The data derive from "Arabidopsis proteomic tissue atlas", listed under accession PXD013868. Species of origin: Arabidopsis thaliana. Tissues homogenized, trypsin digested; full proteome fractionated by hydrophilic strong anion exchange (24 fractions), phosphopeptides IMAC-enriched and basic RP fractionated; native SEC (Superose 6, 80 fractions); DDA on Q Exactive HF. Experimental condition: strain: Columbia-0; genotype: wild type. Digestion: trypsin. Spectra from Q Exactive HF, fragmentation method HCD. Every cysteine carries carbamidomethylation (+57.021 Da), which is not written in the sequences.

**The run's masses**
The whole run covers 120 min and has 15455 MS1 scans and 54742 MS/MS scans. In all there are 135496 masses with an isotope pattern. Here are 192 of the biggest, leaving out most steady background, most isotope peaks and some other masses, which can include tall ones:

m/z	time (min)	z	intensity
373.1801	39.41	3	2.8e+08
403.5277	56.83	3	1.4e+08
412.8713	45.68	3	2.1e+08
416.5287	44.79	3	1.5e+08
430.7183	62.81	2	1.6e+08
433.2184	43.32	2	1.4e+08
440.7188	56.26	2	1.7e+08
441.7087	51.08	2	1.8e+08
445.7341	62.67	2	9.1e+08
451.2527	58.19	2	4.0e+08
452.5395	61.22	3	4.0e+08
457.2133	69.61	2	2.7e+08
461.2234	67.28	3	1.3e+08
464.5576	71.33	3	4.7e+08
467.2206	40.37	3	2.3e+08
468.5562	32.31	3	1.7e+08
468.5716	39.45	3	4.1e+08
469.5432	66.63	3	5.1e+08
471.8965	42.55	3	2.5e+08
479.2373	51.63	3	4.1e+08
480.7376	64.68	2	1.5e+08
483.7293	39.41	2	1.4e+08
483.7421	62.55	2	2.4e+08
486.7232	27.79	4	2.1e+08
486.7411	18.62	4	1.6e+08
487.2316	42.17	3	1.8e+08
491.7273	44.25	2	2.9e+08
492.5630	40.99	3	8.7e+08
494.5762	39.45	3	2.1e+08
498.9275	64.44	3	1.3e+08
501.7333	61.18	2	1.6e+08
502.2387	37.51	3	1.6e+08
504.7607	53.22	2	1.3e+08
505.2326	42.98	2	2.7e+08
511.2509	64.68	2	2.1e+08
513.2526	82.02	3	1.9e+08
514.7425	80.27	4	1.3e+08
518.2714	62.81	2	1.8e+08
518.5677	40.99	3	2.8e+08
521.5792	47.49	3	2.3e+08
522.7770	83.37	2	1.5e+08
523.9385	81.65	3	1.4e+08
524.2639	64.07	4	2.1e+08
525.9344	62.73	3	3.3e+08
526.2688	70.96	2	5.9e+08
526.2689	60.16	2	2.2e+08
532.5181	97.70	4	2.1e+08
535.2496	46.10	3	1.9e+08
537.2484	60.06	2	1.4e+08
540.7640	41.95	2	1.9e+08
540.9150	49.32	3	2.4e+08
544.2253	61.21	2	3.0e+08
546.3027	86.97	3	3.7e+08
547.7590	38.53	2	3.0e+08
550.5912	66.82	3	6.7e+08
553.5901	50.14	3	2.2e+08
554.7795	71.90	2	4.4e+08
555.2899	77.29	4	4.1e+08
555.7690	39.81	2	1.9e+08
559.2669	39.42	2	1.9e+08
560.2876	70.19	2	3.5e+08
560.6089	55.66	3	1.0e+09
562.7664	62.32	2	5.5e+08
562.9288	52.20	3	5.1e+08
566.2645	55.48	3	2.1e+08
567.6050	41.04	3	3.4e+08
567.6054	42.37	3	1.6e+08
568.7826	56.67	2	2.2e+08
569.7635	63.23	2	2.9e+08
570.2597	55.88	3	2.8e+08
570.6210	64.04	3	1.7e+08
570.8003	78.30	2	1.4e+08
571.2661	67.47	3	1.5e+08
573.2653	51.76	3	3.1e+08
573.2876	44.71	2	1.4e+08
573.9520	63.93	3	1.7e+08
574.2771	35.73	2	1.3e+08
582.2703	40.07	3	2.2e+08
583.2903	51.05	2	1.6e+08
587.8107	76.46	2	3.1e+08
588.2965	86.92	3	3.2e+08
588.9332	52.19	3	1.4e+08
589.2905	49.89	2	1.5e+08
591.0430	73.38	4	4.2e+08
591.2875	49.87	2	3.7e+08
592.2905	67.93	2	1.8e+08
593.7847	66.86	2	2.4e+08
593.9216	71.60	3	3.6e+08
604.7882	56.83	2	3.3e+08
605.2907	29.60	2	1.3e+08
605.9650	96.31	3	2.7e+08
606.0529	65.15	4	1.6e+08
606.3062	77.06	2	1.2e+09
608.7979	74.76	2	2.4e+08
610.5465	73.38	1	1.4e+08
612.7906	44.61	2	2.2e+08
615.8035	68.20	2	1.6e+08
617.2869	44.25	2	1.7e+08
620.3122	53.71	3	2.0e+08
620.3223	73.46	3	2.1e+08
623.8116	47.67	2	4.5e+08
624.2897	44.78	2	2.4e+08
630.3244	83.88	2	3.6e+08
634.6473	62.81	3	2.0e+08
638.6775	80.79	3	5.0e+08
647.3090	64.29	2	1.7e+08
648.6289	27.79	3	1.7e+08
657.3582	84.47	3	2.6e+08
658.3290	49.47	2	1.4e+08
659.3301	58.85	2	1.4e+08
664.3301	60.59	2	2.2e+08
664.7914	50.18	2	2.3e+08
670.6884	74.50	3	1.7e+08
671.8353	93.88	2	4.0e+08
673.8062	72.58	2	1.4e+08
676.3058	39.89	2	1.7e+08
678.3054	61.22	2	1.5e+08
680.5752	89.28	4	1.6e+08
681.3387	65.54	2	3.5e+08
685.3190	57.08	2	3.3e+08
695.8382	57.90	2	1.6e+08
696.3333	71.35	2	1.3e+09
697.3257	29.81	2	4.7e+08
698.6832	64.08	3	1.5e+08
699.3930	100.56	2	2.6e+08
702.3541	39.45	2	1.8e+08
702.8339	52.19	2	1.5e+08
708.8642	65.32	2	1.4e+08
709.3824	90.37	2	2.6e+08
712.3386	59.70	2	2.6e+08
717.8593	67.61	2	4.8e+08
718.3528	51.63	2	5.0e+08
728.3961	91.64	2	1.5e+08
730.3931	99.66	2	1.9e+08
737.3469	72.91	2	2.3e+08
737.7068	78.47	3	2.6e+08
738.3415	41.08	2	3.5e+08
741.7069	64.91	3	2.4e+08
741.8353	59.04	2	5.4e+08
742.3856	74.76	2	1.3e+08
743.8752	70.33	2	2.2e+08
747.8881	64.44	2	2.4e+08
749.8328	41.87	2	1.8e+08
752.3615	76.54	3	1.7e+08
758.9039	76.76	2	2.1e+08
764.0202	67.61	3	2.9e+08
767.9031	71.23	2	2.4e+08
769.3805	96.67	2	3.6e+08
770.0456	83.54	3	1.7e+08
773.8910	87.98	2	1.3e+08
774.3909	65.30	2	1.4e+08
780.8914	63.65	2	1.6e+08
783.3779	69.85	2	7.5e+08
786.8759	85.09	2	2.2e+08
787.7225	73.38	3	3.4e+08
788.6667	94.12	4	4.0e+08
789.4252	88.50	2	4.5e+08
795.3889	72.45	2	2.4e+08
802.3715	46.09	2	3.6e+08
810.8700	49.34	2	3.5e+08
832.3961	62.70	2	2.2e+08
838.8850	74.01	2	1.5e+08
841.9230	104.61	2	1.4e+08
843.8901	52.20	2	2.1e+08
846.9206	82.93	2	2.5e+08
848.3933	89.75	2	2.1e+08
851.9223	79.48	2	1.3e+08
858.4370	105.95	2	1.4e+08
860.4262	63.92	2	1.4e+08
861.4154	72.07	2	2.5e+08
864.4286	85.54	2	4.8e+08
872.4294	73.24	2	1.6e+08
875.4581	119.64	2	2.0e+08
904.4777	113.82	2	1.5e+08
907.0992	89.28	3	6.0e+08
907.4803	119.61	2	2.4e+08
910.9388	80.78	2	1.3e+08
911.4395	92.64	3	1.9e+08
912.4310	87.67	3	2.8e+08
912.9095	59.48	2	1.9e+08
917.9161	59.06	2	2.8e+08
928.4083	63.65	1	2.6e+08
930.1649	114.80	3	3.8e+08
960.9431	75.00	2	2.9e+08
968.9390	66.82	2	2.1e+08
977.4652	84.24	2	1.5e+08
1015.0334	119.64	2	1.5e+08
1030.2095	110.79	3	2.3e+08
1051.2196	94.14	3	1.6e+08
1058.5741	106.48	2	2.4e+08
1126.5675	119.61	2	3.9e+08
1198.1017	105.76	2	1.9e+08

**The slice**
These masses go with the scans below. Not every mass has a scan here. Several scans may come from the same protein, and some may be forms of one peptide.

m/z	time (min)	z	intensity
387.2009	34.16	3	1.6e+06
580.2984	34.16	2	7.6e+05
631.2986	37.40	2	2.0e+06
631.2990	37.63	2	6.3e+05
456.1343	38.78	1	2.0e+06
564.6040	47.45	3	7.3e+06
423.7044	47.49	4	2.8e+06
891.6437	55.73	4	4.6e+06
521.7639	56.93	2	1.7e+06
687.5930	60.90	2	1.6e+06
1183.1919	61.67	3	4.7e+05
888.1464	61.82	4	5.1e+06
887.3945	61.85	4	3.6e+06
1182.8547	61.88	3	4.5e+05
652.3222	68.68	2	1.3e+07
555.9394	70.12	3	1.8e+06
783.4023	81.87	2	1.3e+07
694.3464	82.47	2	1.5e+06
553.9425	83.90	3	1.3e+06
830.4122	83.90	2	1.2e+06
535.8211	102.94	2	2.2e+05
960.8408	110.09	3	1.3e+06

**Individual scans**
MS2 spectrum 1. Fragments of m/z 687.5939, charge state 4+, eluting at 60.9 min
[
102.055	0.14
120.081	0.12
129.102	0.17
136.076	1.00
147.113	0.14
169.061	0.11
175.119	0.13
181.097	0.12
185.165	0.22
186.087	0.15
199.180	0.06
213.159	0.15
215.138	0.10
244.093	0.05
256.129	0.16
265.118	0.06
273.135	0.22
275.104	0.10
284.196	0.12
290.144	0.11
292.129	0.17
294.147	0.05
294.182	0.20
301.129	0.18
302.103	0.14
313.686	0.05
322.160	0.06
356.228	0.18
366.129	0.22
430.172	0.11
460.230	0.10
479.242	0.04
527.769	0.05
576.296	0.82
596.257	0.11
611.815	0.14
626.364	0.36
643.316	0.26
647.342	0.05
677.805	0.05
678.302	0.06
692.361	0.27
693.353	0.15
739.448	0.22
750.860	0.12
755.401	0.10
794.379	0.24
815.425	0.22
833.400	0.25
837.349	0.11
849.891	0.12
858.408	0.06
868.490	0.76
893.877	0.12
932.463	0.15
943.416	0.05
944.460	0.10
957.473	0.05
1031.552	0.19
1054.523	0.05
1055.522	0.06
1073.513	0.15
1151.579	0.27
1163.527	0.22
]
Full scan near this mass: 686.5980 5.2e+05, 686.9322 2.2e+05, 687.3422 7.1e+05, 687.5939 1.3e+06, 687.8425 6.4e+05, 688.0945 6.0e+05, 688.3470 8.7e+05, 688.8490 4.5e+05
Explained peaks: 147.113: y1 +K, 294.182: y2 +F, 692.361: y6, 957.473: y8 +HQ, 479.242: y8++, 1054.523: y9 +P, 527.769: y9++, 1151.579: y10 +P, 576.296: y10++, 611.815: y11++ +A, 693.353: y12++ +Y, 750.860: y13++ +D, 794.379: y14++ +S, 858.408: y15++ +Q, 626.364: b5, 313.686: b5++, 739.448: b6 +I, 868.490: b7 +E, 1031.552: b8 +Y, 129.102: y1-H2O, 849.891: y15-NH3++, 199.180: a2, 244.093: NE internal, 292.129: YQ internal, 366.129: SDY internal, 460.230: PPHQ internal, 102.055: immonium E, 120.081: immonium F, 136.076: immonium Y, 1055.522: y9 13C
Candidates:
#1 IIRNEIEYQSDYAPPHQPATEFK via the M+1 peak [99%]

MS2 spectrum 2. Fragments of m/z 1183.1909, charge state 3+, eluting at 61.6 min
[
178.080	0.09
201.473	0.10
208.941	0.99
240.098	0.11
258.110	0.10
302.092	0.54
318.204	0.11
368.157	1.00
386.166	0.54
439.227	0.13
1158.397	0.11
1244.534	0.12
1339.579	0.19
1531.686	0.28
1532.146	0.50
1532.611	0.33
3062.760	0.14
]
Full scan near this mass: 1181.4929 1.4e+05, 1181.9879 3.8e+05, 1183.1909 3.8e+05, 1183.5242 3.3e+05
Explained peaks: 1339.579: y25++, 1531.686: y29++, 258.110: b2 +EQ, 386.166: b3 +Q, 240.098: b2-H2O, 368.157: b3-H2O
Candidates:
#1 EQQVPSAEPGEYSPMPHHSSLSTSMGPSSYEGR via the M+1 peak [60%]

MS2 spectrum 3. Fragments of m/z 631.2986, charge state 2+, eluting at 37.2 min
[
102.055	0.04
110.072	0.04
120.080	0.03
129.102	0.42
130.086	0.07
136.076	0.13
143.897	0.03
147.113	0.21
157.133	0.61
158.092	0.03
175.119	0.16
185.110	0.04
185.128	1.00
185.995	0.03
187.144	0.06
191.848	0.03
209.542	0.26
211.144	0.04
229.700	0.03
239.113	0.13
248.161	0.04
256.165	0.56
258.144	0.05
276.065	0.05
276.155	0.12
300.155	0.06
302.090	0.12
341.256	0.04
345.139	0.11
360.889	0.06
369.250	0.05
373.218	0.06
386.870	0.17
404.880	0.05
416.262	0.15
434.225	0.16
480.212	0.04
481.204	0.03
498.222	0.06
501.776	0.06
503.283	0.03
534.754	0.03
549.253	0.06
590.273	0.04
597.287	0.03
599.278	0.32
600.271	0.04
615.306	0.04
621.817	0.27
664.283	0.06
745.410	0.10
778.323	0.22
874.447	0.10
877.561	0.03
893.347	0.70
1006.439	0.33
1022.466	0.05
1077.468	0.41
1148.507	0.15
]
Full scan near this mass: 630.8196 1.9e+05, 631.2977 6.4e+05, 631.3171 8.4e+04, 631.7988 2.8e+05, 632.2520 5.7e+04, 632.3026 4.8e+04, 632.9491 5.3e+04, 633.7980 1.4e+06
Explained peaks: 147.113: y1 +K, 248.161: y2 +T, 434.225: y4 +GE, 549.253: y5 +D, 664.283: y6 +D, 778.323: y7 +N, 893.347: y8 +D, 1006.439: y9 +L, 1077.468: y10 +A, 1148.507: y11 +A, 185.128: b2 +LA, 256.165: b3 +A, 369.250: b4 +L, 129.102: y1-H2O, 130.086: y1-NH3, 157.133: a2, 341.256: a4, 300.155: ALD internal, 102.055: immonium E
Candidates:
#1 LAALDNDDGETK [99%]

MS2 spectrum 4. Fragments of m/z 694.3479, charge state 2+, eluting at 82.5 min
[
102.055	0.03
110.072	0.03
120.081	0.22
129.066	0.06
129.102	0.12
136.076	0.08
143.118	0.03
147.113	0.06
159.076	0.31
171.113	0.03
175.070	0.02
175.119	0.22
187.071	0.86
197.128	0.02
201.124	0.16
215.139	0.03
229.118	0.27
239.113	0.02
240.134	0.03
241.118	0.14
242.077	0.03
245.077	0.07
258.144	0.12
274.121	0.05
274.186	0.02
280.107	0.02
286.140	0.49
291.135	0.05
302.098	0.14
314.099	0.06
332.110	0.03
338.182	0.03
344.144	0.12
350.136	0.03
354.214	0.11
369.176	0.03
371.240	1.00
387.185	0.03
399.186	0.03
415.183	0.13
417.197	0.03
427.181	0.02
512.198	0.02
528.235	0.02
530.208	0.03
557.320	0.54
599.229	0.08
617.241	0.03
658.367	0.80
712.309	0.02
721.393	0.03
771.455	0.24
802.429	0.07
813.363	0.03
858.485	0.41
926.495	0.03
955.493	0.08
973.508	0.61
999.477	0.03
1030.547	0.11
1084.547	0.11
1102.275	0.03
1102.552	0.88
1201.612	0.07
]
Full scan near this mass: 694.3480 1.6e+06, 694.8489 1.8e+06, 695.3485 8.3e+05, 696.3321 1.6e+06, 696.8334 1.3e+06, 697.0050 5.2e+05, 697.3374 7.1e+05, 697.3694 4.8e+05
Explained peaks: 175.119: y1 +R, 274.186: y2 +V, 371.240: y3 +P, 557.320: y4 +W, 658.367: y5 +T, 771.455: y6 +I, 858.485: y7 +S, 973.508: y8 +D, 1102.552: y9 +E, 1201.612: y10 +V, 187.071: b2 +DA, 286.140: b3 +V, 415.183: b4 +E, 530.208: b5 +D, 617.241: b6 +S, 354.214: y3-NH3, 955.493: y8-H2O, 1084.547: y9-H2O, 512.198: b5-H2O, 599.229: b6-H2O, 712.309: b7-H2O, 813.363: b8-H2O, 159.076: a2, 258.144: a3, 387.185: a4, 143.118: AV-CO internal, 171.113: AV internal, 197.128: PV internal, 201.124: SI internal, 215.139: IT internal, 229.118: VE internal, 245.077: ED internal, 314.099: EDS-H2O internal, 332.110: EDS internal, 344.144: VED internal, 417.197: DSIT internal, 102.055: immonium E
Candidates:
#1 DAVEDSITWPVR [99%]

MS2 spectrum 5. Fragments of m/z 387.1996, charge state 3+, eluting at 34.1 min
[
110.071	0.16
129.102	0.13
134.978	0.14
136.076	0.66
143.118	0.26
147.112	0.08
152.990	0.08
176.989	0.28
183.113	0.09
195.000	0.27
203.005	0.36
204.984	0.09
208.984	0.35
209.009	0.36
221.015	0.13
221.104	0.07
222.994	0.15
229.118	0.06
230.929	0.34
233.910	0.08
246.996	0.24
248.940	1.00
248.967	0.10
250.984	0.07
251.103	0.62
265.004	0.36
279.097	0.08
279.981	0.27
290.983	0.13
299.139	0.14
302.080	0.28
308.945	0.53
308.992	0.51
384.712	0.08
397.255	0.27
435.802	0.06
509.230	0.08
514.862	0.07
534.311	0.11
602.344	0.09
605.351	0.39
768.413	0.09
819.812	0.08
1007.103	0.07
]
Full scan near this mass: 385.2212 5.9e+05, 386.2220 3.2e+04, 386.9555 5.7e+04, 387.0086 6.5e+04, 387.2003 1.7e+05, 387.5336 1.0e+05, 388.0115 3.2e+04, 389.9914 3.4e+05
Explained peaks: 147.112: y1 +K, 397.255: y3 +HL, 534.311: y4 +H, 605.351: y5 +A, 768.413: y6 +Y, 384.712: y6++, 229.118: b2 +ID, 129.102: y1-H2O, 110.071: immonium H, 136.076: immonium Y
Candidates:
#1 IDYYAHHLK [99%]

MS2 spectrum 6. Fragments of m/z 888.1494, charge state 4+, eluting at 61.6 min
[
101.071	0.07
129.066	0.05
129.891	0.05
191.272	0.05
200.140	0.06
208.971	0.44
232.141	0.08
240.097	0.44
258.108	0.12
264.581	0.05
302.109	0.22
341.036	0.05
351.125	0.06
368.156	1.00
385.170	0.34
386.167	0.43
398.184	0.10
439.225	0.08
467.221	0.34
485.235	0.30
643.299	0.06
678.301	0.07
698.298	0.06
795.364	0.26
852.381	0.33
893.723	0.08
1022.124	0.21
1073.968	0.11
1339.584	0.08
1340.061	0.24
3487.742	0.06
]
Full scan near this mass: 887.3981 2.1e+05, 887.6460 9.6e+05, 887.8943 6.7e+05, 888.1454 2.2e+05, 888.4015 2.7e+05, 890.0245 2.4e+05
Explained peaks: 232.141: y2 +GR, 795.364: y7, 398.184: y7++, 852.381: y8 +G, 1339.584: y25++, 258.108: b2 +EQ, 386.167: b3 +Q, 485.235: b4 +V, 240.097: b2-H2O, 368.156: b3-H2O, 467.221: b4-H2O, 385.170: PSAE internal, 101.071: immonium Q
Candidates:
#1 EQQVPSAEPGEYSPMPHHSSLSTSMGPSSYEGR via the M+3 peak [90%]

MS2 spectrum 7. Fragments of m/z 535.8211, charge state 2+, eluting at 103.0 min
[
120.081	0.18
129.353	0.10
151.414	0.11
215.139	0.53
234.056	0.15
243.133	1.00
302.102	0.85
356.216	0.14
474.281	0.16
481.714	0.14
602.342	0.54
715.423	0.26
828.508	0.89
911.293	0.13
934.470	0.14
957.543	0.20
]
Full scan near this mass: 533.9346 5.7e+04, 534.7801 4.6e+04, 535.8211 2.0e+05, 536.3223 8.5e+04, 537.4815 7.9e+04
Explained peaks: 474.281: y3 +WLR, 602.342: y4 +Q, 715.423: y5 +I, 828.508: y6 +L, 957.543: y7 +E, 243.133: b2 +IE, 356.216: b3 +L, 215.139: a2
Candidates:
#1 IELIQWLR [99%]

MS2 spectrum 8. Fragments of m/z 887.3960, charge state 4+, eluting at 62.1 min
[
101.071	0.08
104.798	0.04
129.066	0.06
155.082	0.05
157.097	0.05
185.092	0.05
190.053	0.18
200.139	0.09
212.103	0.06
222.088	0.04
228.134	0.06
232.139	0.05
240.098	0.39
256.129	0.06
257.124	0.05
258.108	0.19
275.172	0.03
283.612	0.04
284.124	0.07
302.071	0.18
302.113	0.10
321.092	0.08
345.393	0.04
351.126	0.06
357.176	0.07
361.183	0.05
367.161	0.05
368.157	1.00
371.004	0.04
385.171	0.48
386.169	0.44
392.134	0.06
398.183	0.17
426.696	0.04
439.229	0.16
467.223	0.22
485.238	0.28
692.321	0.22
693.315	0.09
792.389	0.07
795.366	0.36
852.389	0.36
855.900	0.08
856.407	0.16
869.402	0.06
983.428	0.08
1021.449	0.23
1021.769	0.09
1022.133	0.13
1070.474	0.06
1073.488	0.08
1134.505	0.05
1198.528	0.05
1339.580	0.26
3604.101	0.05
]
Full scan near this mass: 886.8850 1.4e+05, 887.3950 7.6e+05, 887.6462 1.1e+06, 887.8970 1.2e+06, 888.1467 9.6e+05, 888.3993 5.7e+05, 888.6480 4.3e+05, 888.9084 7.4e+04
Explained peaks: 232.139: y2 +GR, 361.183: y3 +E, 795.366: y7, 398.183: y7++, 852.389: y8 +G, 426.696: y8++, 983.428: y9 +M, 1070.474: y10 +S, 1339.580: y25++, 1021.449: y29+++, 258.108: b2 +EQ, 386.169: b3 +Q, 485.238: b4 +V, 869.402: b8, 240.098: b2-H2O, 368.157: b3-H2O, 467.223: b4-H2O, 1134.505: b11-H2O, 155.082: PG internal, 157.097: PS-CO internal, 185.092: PS internal, 200.139: QV-CO internal, 228.134: QV internal, 256.129: PSA internal, 257.124: QQ internal, 284.124: EPG internal, 385.171: PSAE internal, 101.071: immonium Q
Candidates:
#1 EQQVPSAEPGEYSPMPHHSSLSTSMGPSSYEGR [90%]

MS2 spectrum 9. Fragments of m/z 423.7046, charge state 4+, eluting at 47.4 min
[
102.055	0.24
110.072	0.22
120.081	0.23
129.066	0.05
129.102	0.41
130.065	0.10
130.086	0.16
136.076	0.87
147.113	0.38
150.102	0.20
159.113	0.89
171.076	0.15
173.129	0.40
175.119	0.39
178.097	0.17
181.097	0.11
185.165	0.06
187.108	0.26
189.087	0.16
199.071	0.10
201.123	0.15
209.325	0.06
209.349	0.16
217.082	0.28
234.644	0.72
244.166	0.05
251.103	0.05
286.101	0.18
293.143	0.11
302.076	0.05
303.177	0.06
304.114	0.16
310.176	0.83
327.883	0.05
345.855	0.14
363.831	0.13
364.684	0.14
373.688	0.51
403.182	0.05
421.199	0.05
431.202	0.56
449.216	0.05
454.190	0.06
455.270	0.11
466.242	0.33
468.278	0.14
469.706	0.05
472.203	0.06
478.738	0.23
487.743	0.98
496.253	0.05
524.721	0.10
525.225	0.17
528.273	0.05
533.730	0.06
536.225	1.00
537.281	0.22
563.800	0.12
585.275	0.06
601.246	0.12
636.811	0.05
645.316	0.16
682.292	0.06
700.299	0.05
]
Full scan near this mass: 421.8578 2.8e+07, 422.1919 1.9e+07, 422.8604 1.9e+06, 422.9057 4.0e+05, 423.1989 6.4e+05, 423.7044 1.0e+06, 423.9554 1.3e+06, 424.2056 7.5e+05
Explained peaks: 175.119: y1 +R, 468.278: y3 +HR, 234.644: y3++, 373.688: y5++ +YD, 431.202: y6++ +D, 487.743: y7++ +L, 537.281: y8++ +V, 645.316: y10++ +SE, 187.108: b2 +SV, 403.182: b4 +TD, 364.684: y5-H2O++, 478.738: y7-H2O++, 528.273: y8-H2O++, 472.203: b5-H2O, 601.246: b6-H2O, 159.113: a2, 173.129: VT-CO internal, 189.087: TD-CO internal, 199.071: TD-H2O internal, 201.123: VT internal, 217.082: TD internal, 286.101: TDS-H2O internal, 304.114: TDS internal, 102.055: immonium E, 110.072: immonium H, 136.076: immonium Y
Candidates:
#1 SVTDSEVLDYDHRR [99%]

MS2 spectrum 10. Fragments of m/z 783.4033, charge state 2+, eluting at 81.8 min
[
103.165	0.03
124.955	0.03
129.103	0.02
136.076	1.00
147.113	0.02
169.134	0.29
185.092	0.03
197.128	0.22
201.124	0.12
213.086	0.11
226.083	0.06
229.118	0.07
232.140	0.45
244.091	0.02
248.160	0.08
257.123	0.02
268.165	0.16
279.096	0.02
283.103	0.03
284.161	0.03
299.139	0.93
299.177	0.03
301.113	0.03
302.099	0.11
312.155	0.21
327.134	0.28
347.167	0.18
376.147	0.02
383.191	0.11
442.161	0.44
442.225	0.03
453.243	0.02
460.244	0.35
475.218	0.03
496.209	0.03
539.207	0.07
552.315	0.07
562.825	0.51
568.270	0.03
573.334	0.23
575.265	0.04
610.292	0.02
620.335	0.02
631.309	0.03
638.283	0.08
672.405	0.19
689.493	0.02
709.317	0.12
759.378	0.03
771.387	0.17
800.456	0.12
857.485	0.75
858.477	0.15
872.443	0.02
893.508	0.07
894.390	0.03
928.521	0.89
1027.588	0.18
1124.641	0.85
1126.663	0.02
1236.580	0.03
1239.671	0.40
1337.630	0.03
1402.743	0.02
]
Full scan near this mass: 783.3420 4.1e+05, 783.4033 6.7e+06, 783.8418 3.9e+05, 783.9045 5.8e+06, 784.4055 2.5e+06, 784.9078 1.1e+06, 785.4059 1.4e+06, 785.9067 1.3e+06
Explained peaks: 232.140: y2 +GR, 347.167: y3 +D, 573.334: y5 +LL, 672.405: y6 +V, 800.456: y7 +Q, 857.485: y8 +G, 928.521: y9 +A, 1027.588: y10 +V, 1124.641: y11 +P, 562.825: y11++, 1239.671: y12 +D, 620.335: y12++, 1402.743: y13 +Y, 327.134: b2 +YY, 442.161: b3 +D, 539.207: b4 +P, 638.283: b5 +V, 709.317: b6 +A, 894.390: b8 +GQ, 299.139: a2, 169.134: PV-CO internal, 185.092: DP-CO internal, 197.128: PV internal, 201.124: LD-CO internal, 213.086: DP internal, 229.118: LD internal, 257.123: AGQ internal, 268.165: PVA internal, 279.096: YD internal, 312.155: DPV internal, 376.147: YDP internal, 383.191: DPVA internal, 453.243: PVAGQ internal, 475.218: YDPV internal, 552.315: PVAGQV internal, 136.076: immonium Y
Candidates:
#1 YYDPVAGQVLLDGR [99%]

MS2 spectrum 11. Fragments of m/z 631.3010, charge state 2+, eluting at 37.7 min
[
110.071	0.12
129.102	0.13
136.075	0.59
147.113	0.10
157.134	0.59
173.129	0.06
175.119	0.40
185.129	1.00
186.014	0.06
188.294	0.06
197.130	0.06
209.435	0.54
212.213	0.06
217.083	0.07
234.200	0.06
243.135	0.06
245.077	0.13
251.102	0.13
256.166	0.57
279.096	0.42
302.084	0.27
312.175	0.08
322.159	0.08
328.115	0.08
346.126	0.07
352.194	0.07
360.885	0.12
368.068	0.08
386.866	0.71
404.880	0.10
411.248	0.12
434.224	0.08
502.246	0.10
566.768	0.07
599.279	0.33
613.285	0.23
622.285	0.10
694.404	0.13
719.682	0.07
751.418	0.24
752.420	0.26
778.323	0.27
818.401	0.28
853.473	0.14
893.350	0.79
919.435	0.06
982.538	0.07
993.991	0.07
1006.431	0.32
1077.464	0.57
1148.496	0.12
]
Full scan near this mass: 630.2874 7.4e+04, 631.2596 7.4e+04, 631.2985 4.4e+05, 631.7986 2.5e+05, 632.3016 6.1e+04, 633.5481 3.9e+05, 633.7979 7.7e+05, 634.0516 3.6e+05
The same precursor as scan 3. Shared peaks include that scan's b2, b3, y1, y4, y7, y8, y9 and y10.
Explained peaks: 147.113: y1 +K, 434.224: y4 +GET, 778.323: y7 +NDD, 893.350: y8 +D, 1006.431: y9 +L, 1077.464: y10 +A, 185.129: b2 +LA, 256.166: b3 +A, 129.102: y1-H2O, 157.134: a2
Candidates:
#1 LAALDNDDGETK [99%]

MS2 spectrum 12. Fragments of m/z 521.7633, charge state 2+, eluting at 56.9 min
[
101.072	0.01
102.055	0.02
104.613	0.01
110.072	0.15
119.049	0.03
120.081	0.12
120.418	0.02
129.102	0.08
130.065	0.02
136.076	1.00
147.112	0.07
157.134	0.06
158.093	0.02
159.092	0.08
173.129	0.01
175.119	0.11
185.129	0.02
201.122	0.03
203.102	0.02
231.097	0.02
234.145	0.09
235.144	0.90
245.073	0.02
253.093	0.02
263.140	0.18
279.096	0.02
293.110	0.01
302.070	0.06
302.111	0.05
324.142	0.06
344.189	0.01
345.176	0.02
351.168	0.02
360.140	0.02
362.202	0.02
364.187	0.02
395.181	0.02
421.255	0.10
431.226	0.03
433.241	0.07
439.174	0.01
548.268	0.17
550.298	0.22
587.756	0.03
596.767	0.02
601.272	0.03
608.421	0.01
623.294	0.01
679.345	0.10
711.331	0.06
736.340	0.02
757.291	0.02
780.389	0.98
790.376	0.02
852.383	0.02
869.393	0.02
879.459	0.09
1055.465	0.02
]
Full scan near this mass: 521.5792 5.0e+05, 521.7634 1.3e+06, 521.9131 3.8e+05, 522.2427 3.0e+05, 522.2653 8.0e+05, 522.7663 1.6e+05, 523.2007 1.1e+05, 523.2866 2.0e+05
Explained peaks: 175.119: y1 +R, 421.255: y3 +FV, 550.298: y4 +E, 679.345: y5 +E, 780.389: y6 +T, 879.459: y7 +V, 263.140: b2 +YV, 364.187: b3 +T, 158.093: y1-NH3, 431.226: y7-H2O++, 235.144: a2, 173.129: VT-CO internal, 201.122: VT internal, 203.102: TE-CO internal, 231.097: TE internal, 360.140: TEE internal, 102.055: immonium E, 120.081: immonium F, 136.076: immonium Y
Candidates:
#1 YVTEEFVR [99%]

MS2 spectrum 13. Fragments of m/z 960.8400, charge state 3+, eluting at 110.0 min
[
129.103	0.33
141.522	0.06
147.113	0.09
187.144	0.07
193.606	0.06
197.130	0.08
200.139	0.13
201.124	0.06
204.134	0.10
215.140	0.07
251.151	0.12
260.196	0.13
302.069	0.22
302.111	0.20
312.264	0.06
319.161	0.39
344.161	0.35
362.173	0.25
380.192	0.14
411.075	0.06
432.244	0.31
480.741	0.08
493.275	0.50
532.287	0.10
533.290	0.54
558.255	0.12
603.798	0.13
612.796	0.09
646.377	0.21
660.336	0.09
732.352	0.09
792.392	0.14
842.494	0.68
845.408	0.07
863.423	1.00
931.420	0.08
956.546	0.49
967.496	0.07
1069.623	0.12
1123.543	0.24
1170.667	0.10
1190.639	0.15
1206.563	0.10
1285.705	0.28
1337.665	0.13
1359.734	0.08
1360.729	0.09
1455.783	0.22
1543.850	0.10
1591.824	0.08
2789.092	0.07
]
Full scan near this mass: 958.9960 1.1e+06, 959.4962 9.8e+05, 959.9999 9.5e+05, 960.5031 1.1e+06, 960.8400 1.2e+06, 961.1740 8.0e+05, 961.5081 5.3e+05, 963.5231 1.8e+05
Explained peaks: 147.113: y1 +K, 204.134: y2 +G, 319.161: y3 +D, 432.244: y4 +I, 533.290: y5 +T, 646.377: y6 +L, 842.494: y8 +PV, 956.546: y9 +N, 1069.623: y10 +L, 1170.667: y11 +T, 1285.705: y12 +D, 1455.783: y14 +GL, 251.151: b2 +HI, 380.192: b3 +E, 493.275: b4 +I, 792.392: b7 +PSD, 863.423: b8 +A, 480.741: b9++ +P, 1123.543: b10 +Y, 612.796: b11++ +T, 1337.665: b12 +L, 129.103: y1-H2O, 845.408: b8-H2O, 1206.563: b11-H2O, 603.798: b11-H2O++, 660.336: b12-H2O++, 732.352: b14-H2O++, 187.144: TL-CO internal, 197.130: PV internal, 201.124: LS internal, 215.140: TL internal, 344.161: PYT-H2O internal, 362.173: PYT internal
Candidates:
#1 HIEIPSDAPYTLSGLDTLNPVLTIDGK via the M+1 peak [99%]

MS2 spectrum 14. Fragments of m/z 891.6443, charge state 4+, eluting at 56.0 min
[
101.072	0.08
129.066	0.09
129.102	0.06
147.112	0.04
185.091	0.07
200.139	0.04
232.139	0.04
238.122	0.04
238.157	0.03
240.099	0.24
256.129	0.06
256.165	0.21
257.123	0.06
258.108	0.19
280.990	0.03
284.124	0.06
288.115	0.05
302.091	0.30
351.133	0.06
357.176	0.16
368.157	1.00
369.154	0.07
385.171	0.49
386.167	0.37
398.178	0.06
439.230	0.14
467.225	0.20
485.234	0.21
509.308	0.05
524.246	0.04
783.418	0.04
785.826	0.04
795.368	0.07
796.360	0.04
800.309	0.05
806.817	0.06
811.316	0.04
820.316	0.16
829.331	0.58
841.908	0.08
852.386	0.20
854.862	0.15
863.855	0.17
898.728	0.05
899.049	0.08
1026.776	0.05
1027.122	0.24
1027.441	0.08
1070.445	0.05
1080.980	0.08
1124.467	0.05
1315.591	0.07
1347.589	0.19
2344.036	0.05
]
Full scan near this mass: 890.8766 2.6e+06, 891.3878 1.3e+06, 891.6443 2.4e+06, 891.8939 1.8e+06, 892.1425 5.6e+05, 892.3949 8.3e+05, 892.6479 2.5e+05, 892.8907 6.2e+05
Explained peaks: 232.139: y2 +GR, 524.246: y4 +YE, 795.368: y7 +PSS, 398.178: y7++, 852.386: y8 +G, 1070.445: y10 +SM, 1080.980: y20++, 1347.589: y25++, 898.728: y25+++, 1026.776: y29+++, 258.108: b2 +EQ, 386.167: b3 +Q, 485.234: b4 +V, 1315.591: b12, 240.099: b2-H2O, 368.157: b3-H2O, 467.225: b4-H2O, 185.091: PS internal, 256.129: PSA internal, 257.123: QQ internal, 284.124: EPG internal, 385.171: PSAE internal, 101.072: immonium Q
Candidates:
#1 EQQVPSAEPGEYSPM(+15.99)PHHSSLSTSMGPSSYEGR via the M+1 peak [70%]
#2 EQQVPSAEPGEYSPMPHHSSLSTSM(+15.99)GPSSYEGR via the M+1 peak [15%]
Localization is not certain.

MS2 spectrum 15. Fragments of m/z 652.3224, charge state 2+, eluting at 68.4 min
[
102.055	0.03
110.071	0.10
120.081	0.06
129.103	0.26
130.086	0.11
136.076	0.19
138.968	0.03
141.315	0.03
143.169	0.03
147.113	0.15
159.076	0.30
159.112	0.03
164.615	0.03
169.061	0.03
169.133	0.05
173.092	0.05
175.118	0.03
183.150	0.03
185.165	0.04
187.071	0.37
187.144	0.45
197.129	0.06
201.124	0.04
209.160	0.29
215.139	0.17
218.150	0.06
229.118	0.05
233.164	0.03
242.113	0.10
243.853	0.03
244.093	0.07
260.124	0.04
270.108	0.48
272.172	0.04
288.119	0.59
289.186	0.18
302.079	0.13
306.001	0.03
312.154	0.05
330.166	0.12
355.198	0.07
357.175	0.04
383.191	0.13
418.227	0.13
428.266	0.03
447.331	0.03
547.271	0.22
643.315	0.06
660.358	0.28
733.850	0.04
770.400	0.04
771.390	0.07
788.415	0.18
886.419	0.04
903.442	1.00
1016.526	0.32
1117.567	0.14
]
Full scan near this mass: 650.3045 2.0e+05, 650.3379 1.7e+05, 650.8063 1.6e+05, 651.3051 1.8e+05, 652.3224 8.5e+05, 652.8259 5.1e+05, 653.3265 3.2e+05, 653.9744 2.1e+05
Explained peaks: 147.113: y1 +K, 218.150: y2 +A, 289.186: y3 +A, 418.227: y4 +E, 547.271: y5 +E, 660.358: y6 +I, 788.415: y7 +Q, 903.442: y8 +D, 1016.526: y9 +L, 1117.567: y10 +T, 187.071: b2 +DA, 288.119: b3 +T, 886.419: b8, 129.103: y1-H2O, 130.086: y1-NH3, 201.124: y2-NH3, 770.400: y7-H2O, 771.390: y7-NH3, 169.061: b2-H2O, 270.108: b3-H2O, 383.191: b4-H2O, 159.076: a2, 260.124: a3, 643.315: parent-H2O++, 173.092: AT internal, 187.144: TL-CO internal, 197.129: TL-H2O internal, 215.139: TL internal, 229.118: LD internal, 244.093: DQ internal, 312.154: TLD-H2O internal, 330.166: TLD internal, 357.175: LDQ internal, 102.055: immonium E
Candidates:
#1 DATLDQIEEAAK [99%]

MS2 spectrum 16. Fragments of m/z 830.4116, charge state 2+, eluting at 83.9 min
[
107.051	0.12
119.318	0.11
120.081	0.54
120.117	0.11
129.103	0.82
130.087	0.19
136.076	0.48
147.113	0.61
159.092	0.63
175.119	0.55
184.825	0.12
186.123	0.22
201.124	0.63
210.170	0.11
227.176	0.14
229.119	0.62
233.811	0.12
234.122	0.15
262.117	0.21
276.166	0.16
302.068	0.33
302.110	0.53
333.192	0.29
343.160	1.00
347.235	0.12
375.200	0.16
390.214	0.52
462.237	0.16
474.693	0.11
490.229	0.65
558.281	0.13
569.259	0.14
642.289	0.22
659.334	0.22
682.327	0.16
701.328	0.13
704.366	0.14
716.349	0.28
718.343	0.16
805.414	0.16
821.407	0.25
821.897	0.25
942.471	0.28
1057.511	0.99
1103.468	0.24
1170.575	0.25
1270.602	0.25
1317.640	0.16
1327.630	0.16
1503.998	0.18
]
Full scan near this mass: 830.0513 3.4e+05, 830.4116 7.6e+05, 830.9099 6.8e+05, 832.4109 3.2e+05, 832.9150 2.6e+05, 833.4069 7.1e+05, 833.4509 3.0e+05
Explained peaks: 147.113: y1 +K, 333.192: y2 +W, 390.214: y3 +G, 704.366: y6 +SNI, 805.414: y7 +T, 942.471: y8 +H, 1057.511: y9 +D, 1170.575: y10 +I, 1317.640: y11 +F, 659.334: y11++, 716.349: y12++ +N, 229.119: b2 +DL, 343.160: b3 +N, 490.229: b4 +F, 718.343: b6 +ID, 1270.602: b11, 1327.630: b12 +G, 129.103: y1-H2O, 130.087: y1-NH3, 201.124: a2, 462.237: a4, 821.407: parent-H2O++, 821.897: parent-NH3++, 234.122: NF-CO internal, 262.117: NF internal, 375.200: LNF internal, 120.081: immonium F, 159.092: immonium W
Candidates:
#1 DLNFIDHTSNIGWK [99%]

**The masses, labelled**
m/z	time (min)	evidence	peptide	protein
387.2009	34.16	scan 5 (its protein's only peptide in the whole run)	IDYYAHHLK	BGLU16 (rests on one peptide)
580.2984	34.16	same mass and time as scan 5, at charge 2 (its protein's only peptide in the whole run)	IDYYAHHLK	BGLU16 (rests on one peptide)
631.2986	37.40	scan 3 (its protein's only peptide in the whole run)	LAALDNDDGETK	Transcription factor TFIIIC triple barrel domain-containing protein (A0A384LJ68) (rests on one peptide)
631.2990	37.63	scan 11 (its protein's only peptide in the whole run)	LAALDNDDGETK	Transcription factor TFIIIC triple barrel domain-containing protein (A0A384LJ68) (rests on one peptide)
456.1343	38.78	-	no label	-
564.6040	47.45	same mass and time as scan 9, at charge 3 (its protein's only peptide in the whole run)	SVTDSEVLDYDHRR	PH1 (rests on one peptide)
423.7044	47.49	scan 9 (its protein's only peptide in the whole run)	SVTDSEVLDYDHRR	PH1 (rests on one peptide)
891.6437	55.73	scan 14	EQQVPSAEPGEYSPM(+15.99)PHHSSLSTSMGPSSYEGR via the M+1 peak (site uncertain)	THO2
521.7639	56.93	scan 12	YVTEEFVR	THO2
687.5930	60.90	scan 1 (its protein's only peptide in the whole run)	IIRNEIEYQSDYAPPHQPATEFK via the M+1 peak	Mitochondrial glycoprotein family protein (A0A178UXL6) (rests on one peptide)
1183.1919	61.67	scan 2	EQQVPSAEPGEYSPMPHHSSLSTSMGPSSYEGR via the M+1 peak (uncertain)	THO2, if the peptide is right
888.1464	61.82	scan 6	EQQVPSAEPGEYSPMPHHSSLSTSMGPSSYEGR via the M+3 peak	THO2
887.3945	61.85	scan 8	EQQVPSAEPGEYSPMPHHSSLSTSMGPSSYEGR	THO2
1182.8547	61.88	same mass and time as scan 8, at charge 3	EQQVPSAEPGEYSPMPHHSSLSTSMGPSSYEGR	THO2
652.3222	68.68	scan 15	DATLDQIEEAAK	ABCB6 (or a close relative)
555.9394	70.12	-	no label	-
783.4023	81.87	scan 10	YYDPVAGQVLLDGR	ABCB6 (or a close relative)
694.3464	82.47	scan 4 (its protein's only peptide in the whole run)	DAVEDSITWPVR	SYT5 (rests on one peptide)
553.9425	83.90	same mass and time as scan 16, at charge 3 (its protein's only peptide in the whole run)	DLNFIDHTSNIGWK	hypothetical protein (A0A7G2FEQ1) (or a close relative) (rests on one peptide)
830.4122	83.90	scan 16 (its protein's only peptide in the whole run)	DLNFIDHTSNIGWK	hypothetical protein (A0A7G2FEQ1) (or a close relative) (rests on one peptide)
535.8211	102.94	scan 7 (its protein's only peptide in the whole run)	IELIQWLR	Mitochondrial glycoprotein family protein (A0A178UXL6) (rests on one peptide)
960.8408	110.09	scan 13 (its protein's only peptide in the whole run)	HIEIPSDAPYTLSGLDTLNPVLTIDGK via the M+1 peak	Transcription factor TFIIIC triple barrel domain-containing protein (A0A384LJ68) (rests on one peptide)

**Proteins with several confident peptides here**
- Scans 1 and 7: 2 peptides of Mitochondrial glycoprotein family protein (At4g31930, A0A178UXL6). These scans cover residues 56-78 and 219-226 of its 234 residues.
- Scans 3, 11 and 13: 2 peptides of Transcription factor TFIIIC triple barrel domain-containing protein (At3g15420, A0A384LJ68). These scans cover residues 16-42 and 92-103 of its 107 residues.
- Scans 6, 8, 12 and 14: 2 peptides of THO complex subunit 2 (THO2, F4IAT2). These scans cover residues 10-17 and 1714-1746 of its 1823 residues. Scan 2 may belong here too.
- Scans 10 and 15: 2 peptides of ABC transporter B family member 6 (ABCB6, Q8LPT1). These scans cover residues 513-524 and 1209-1222 of its 1407 residues. Each could also come from a close relative.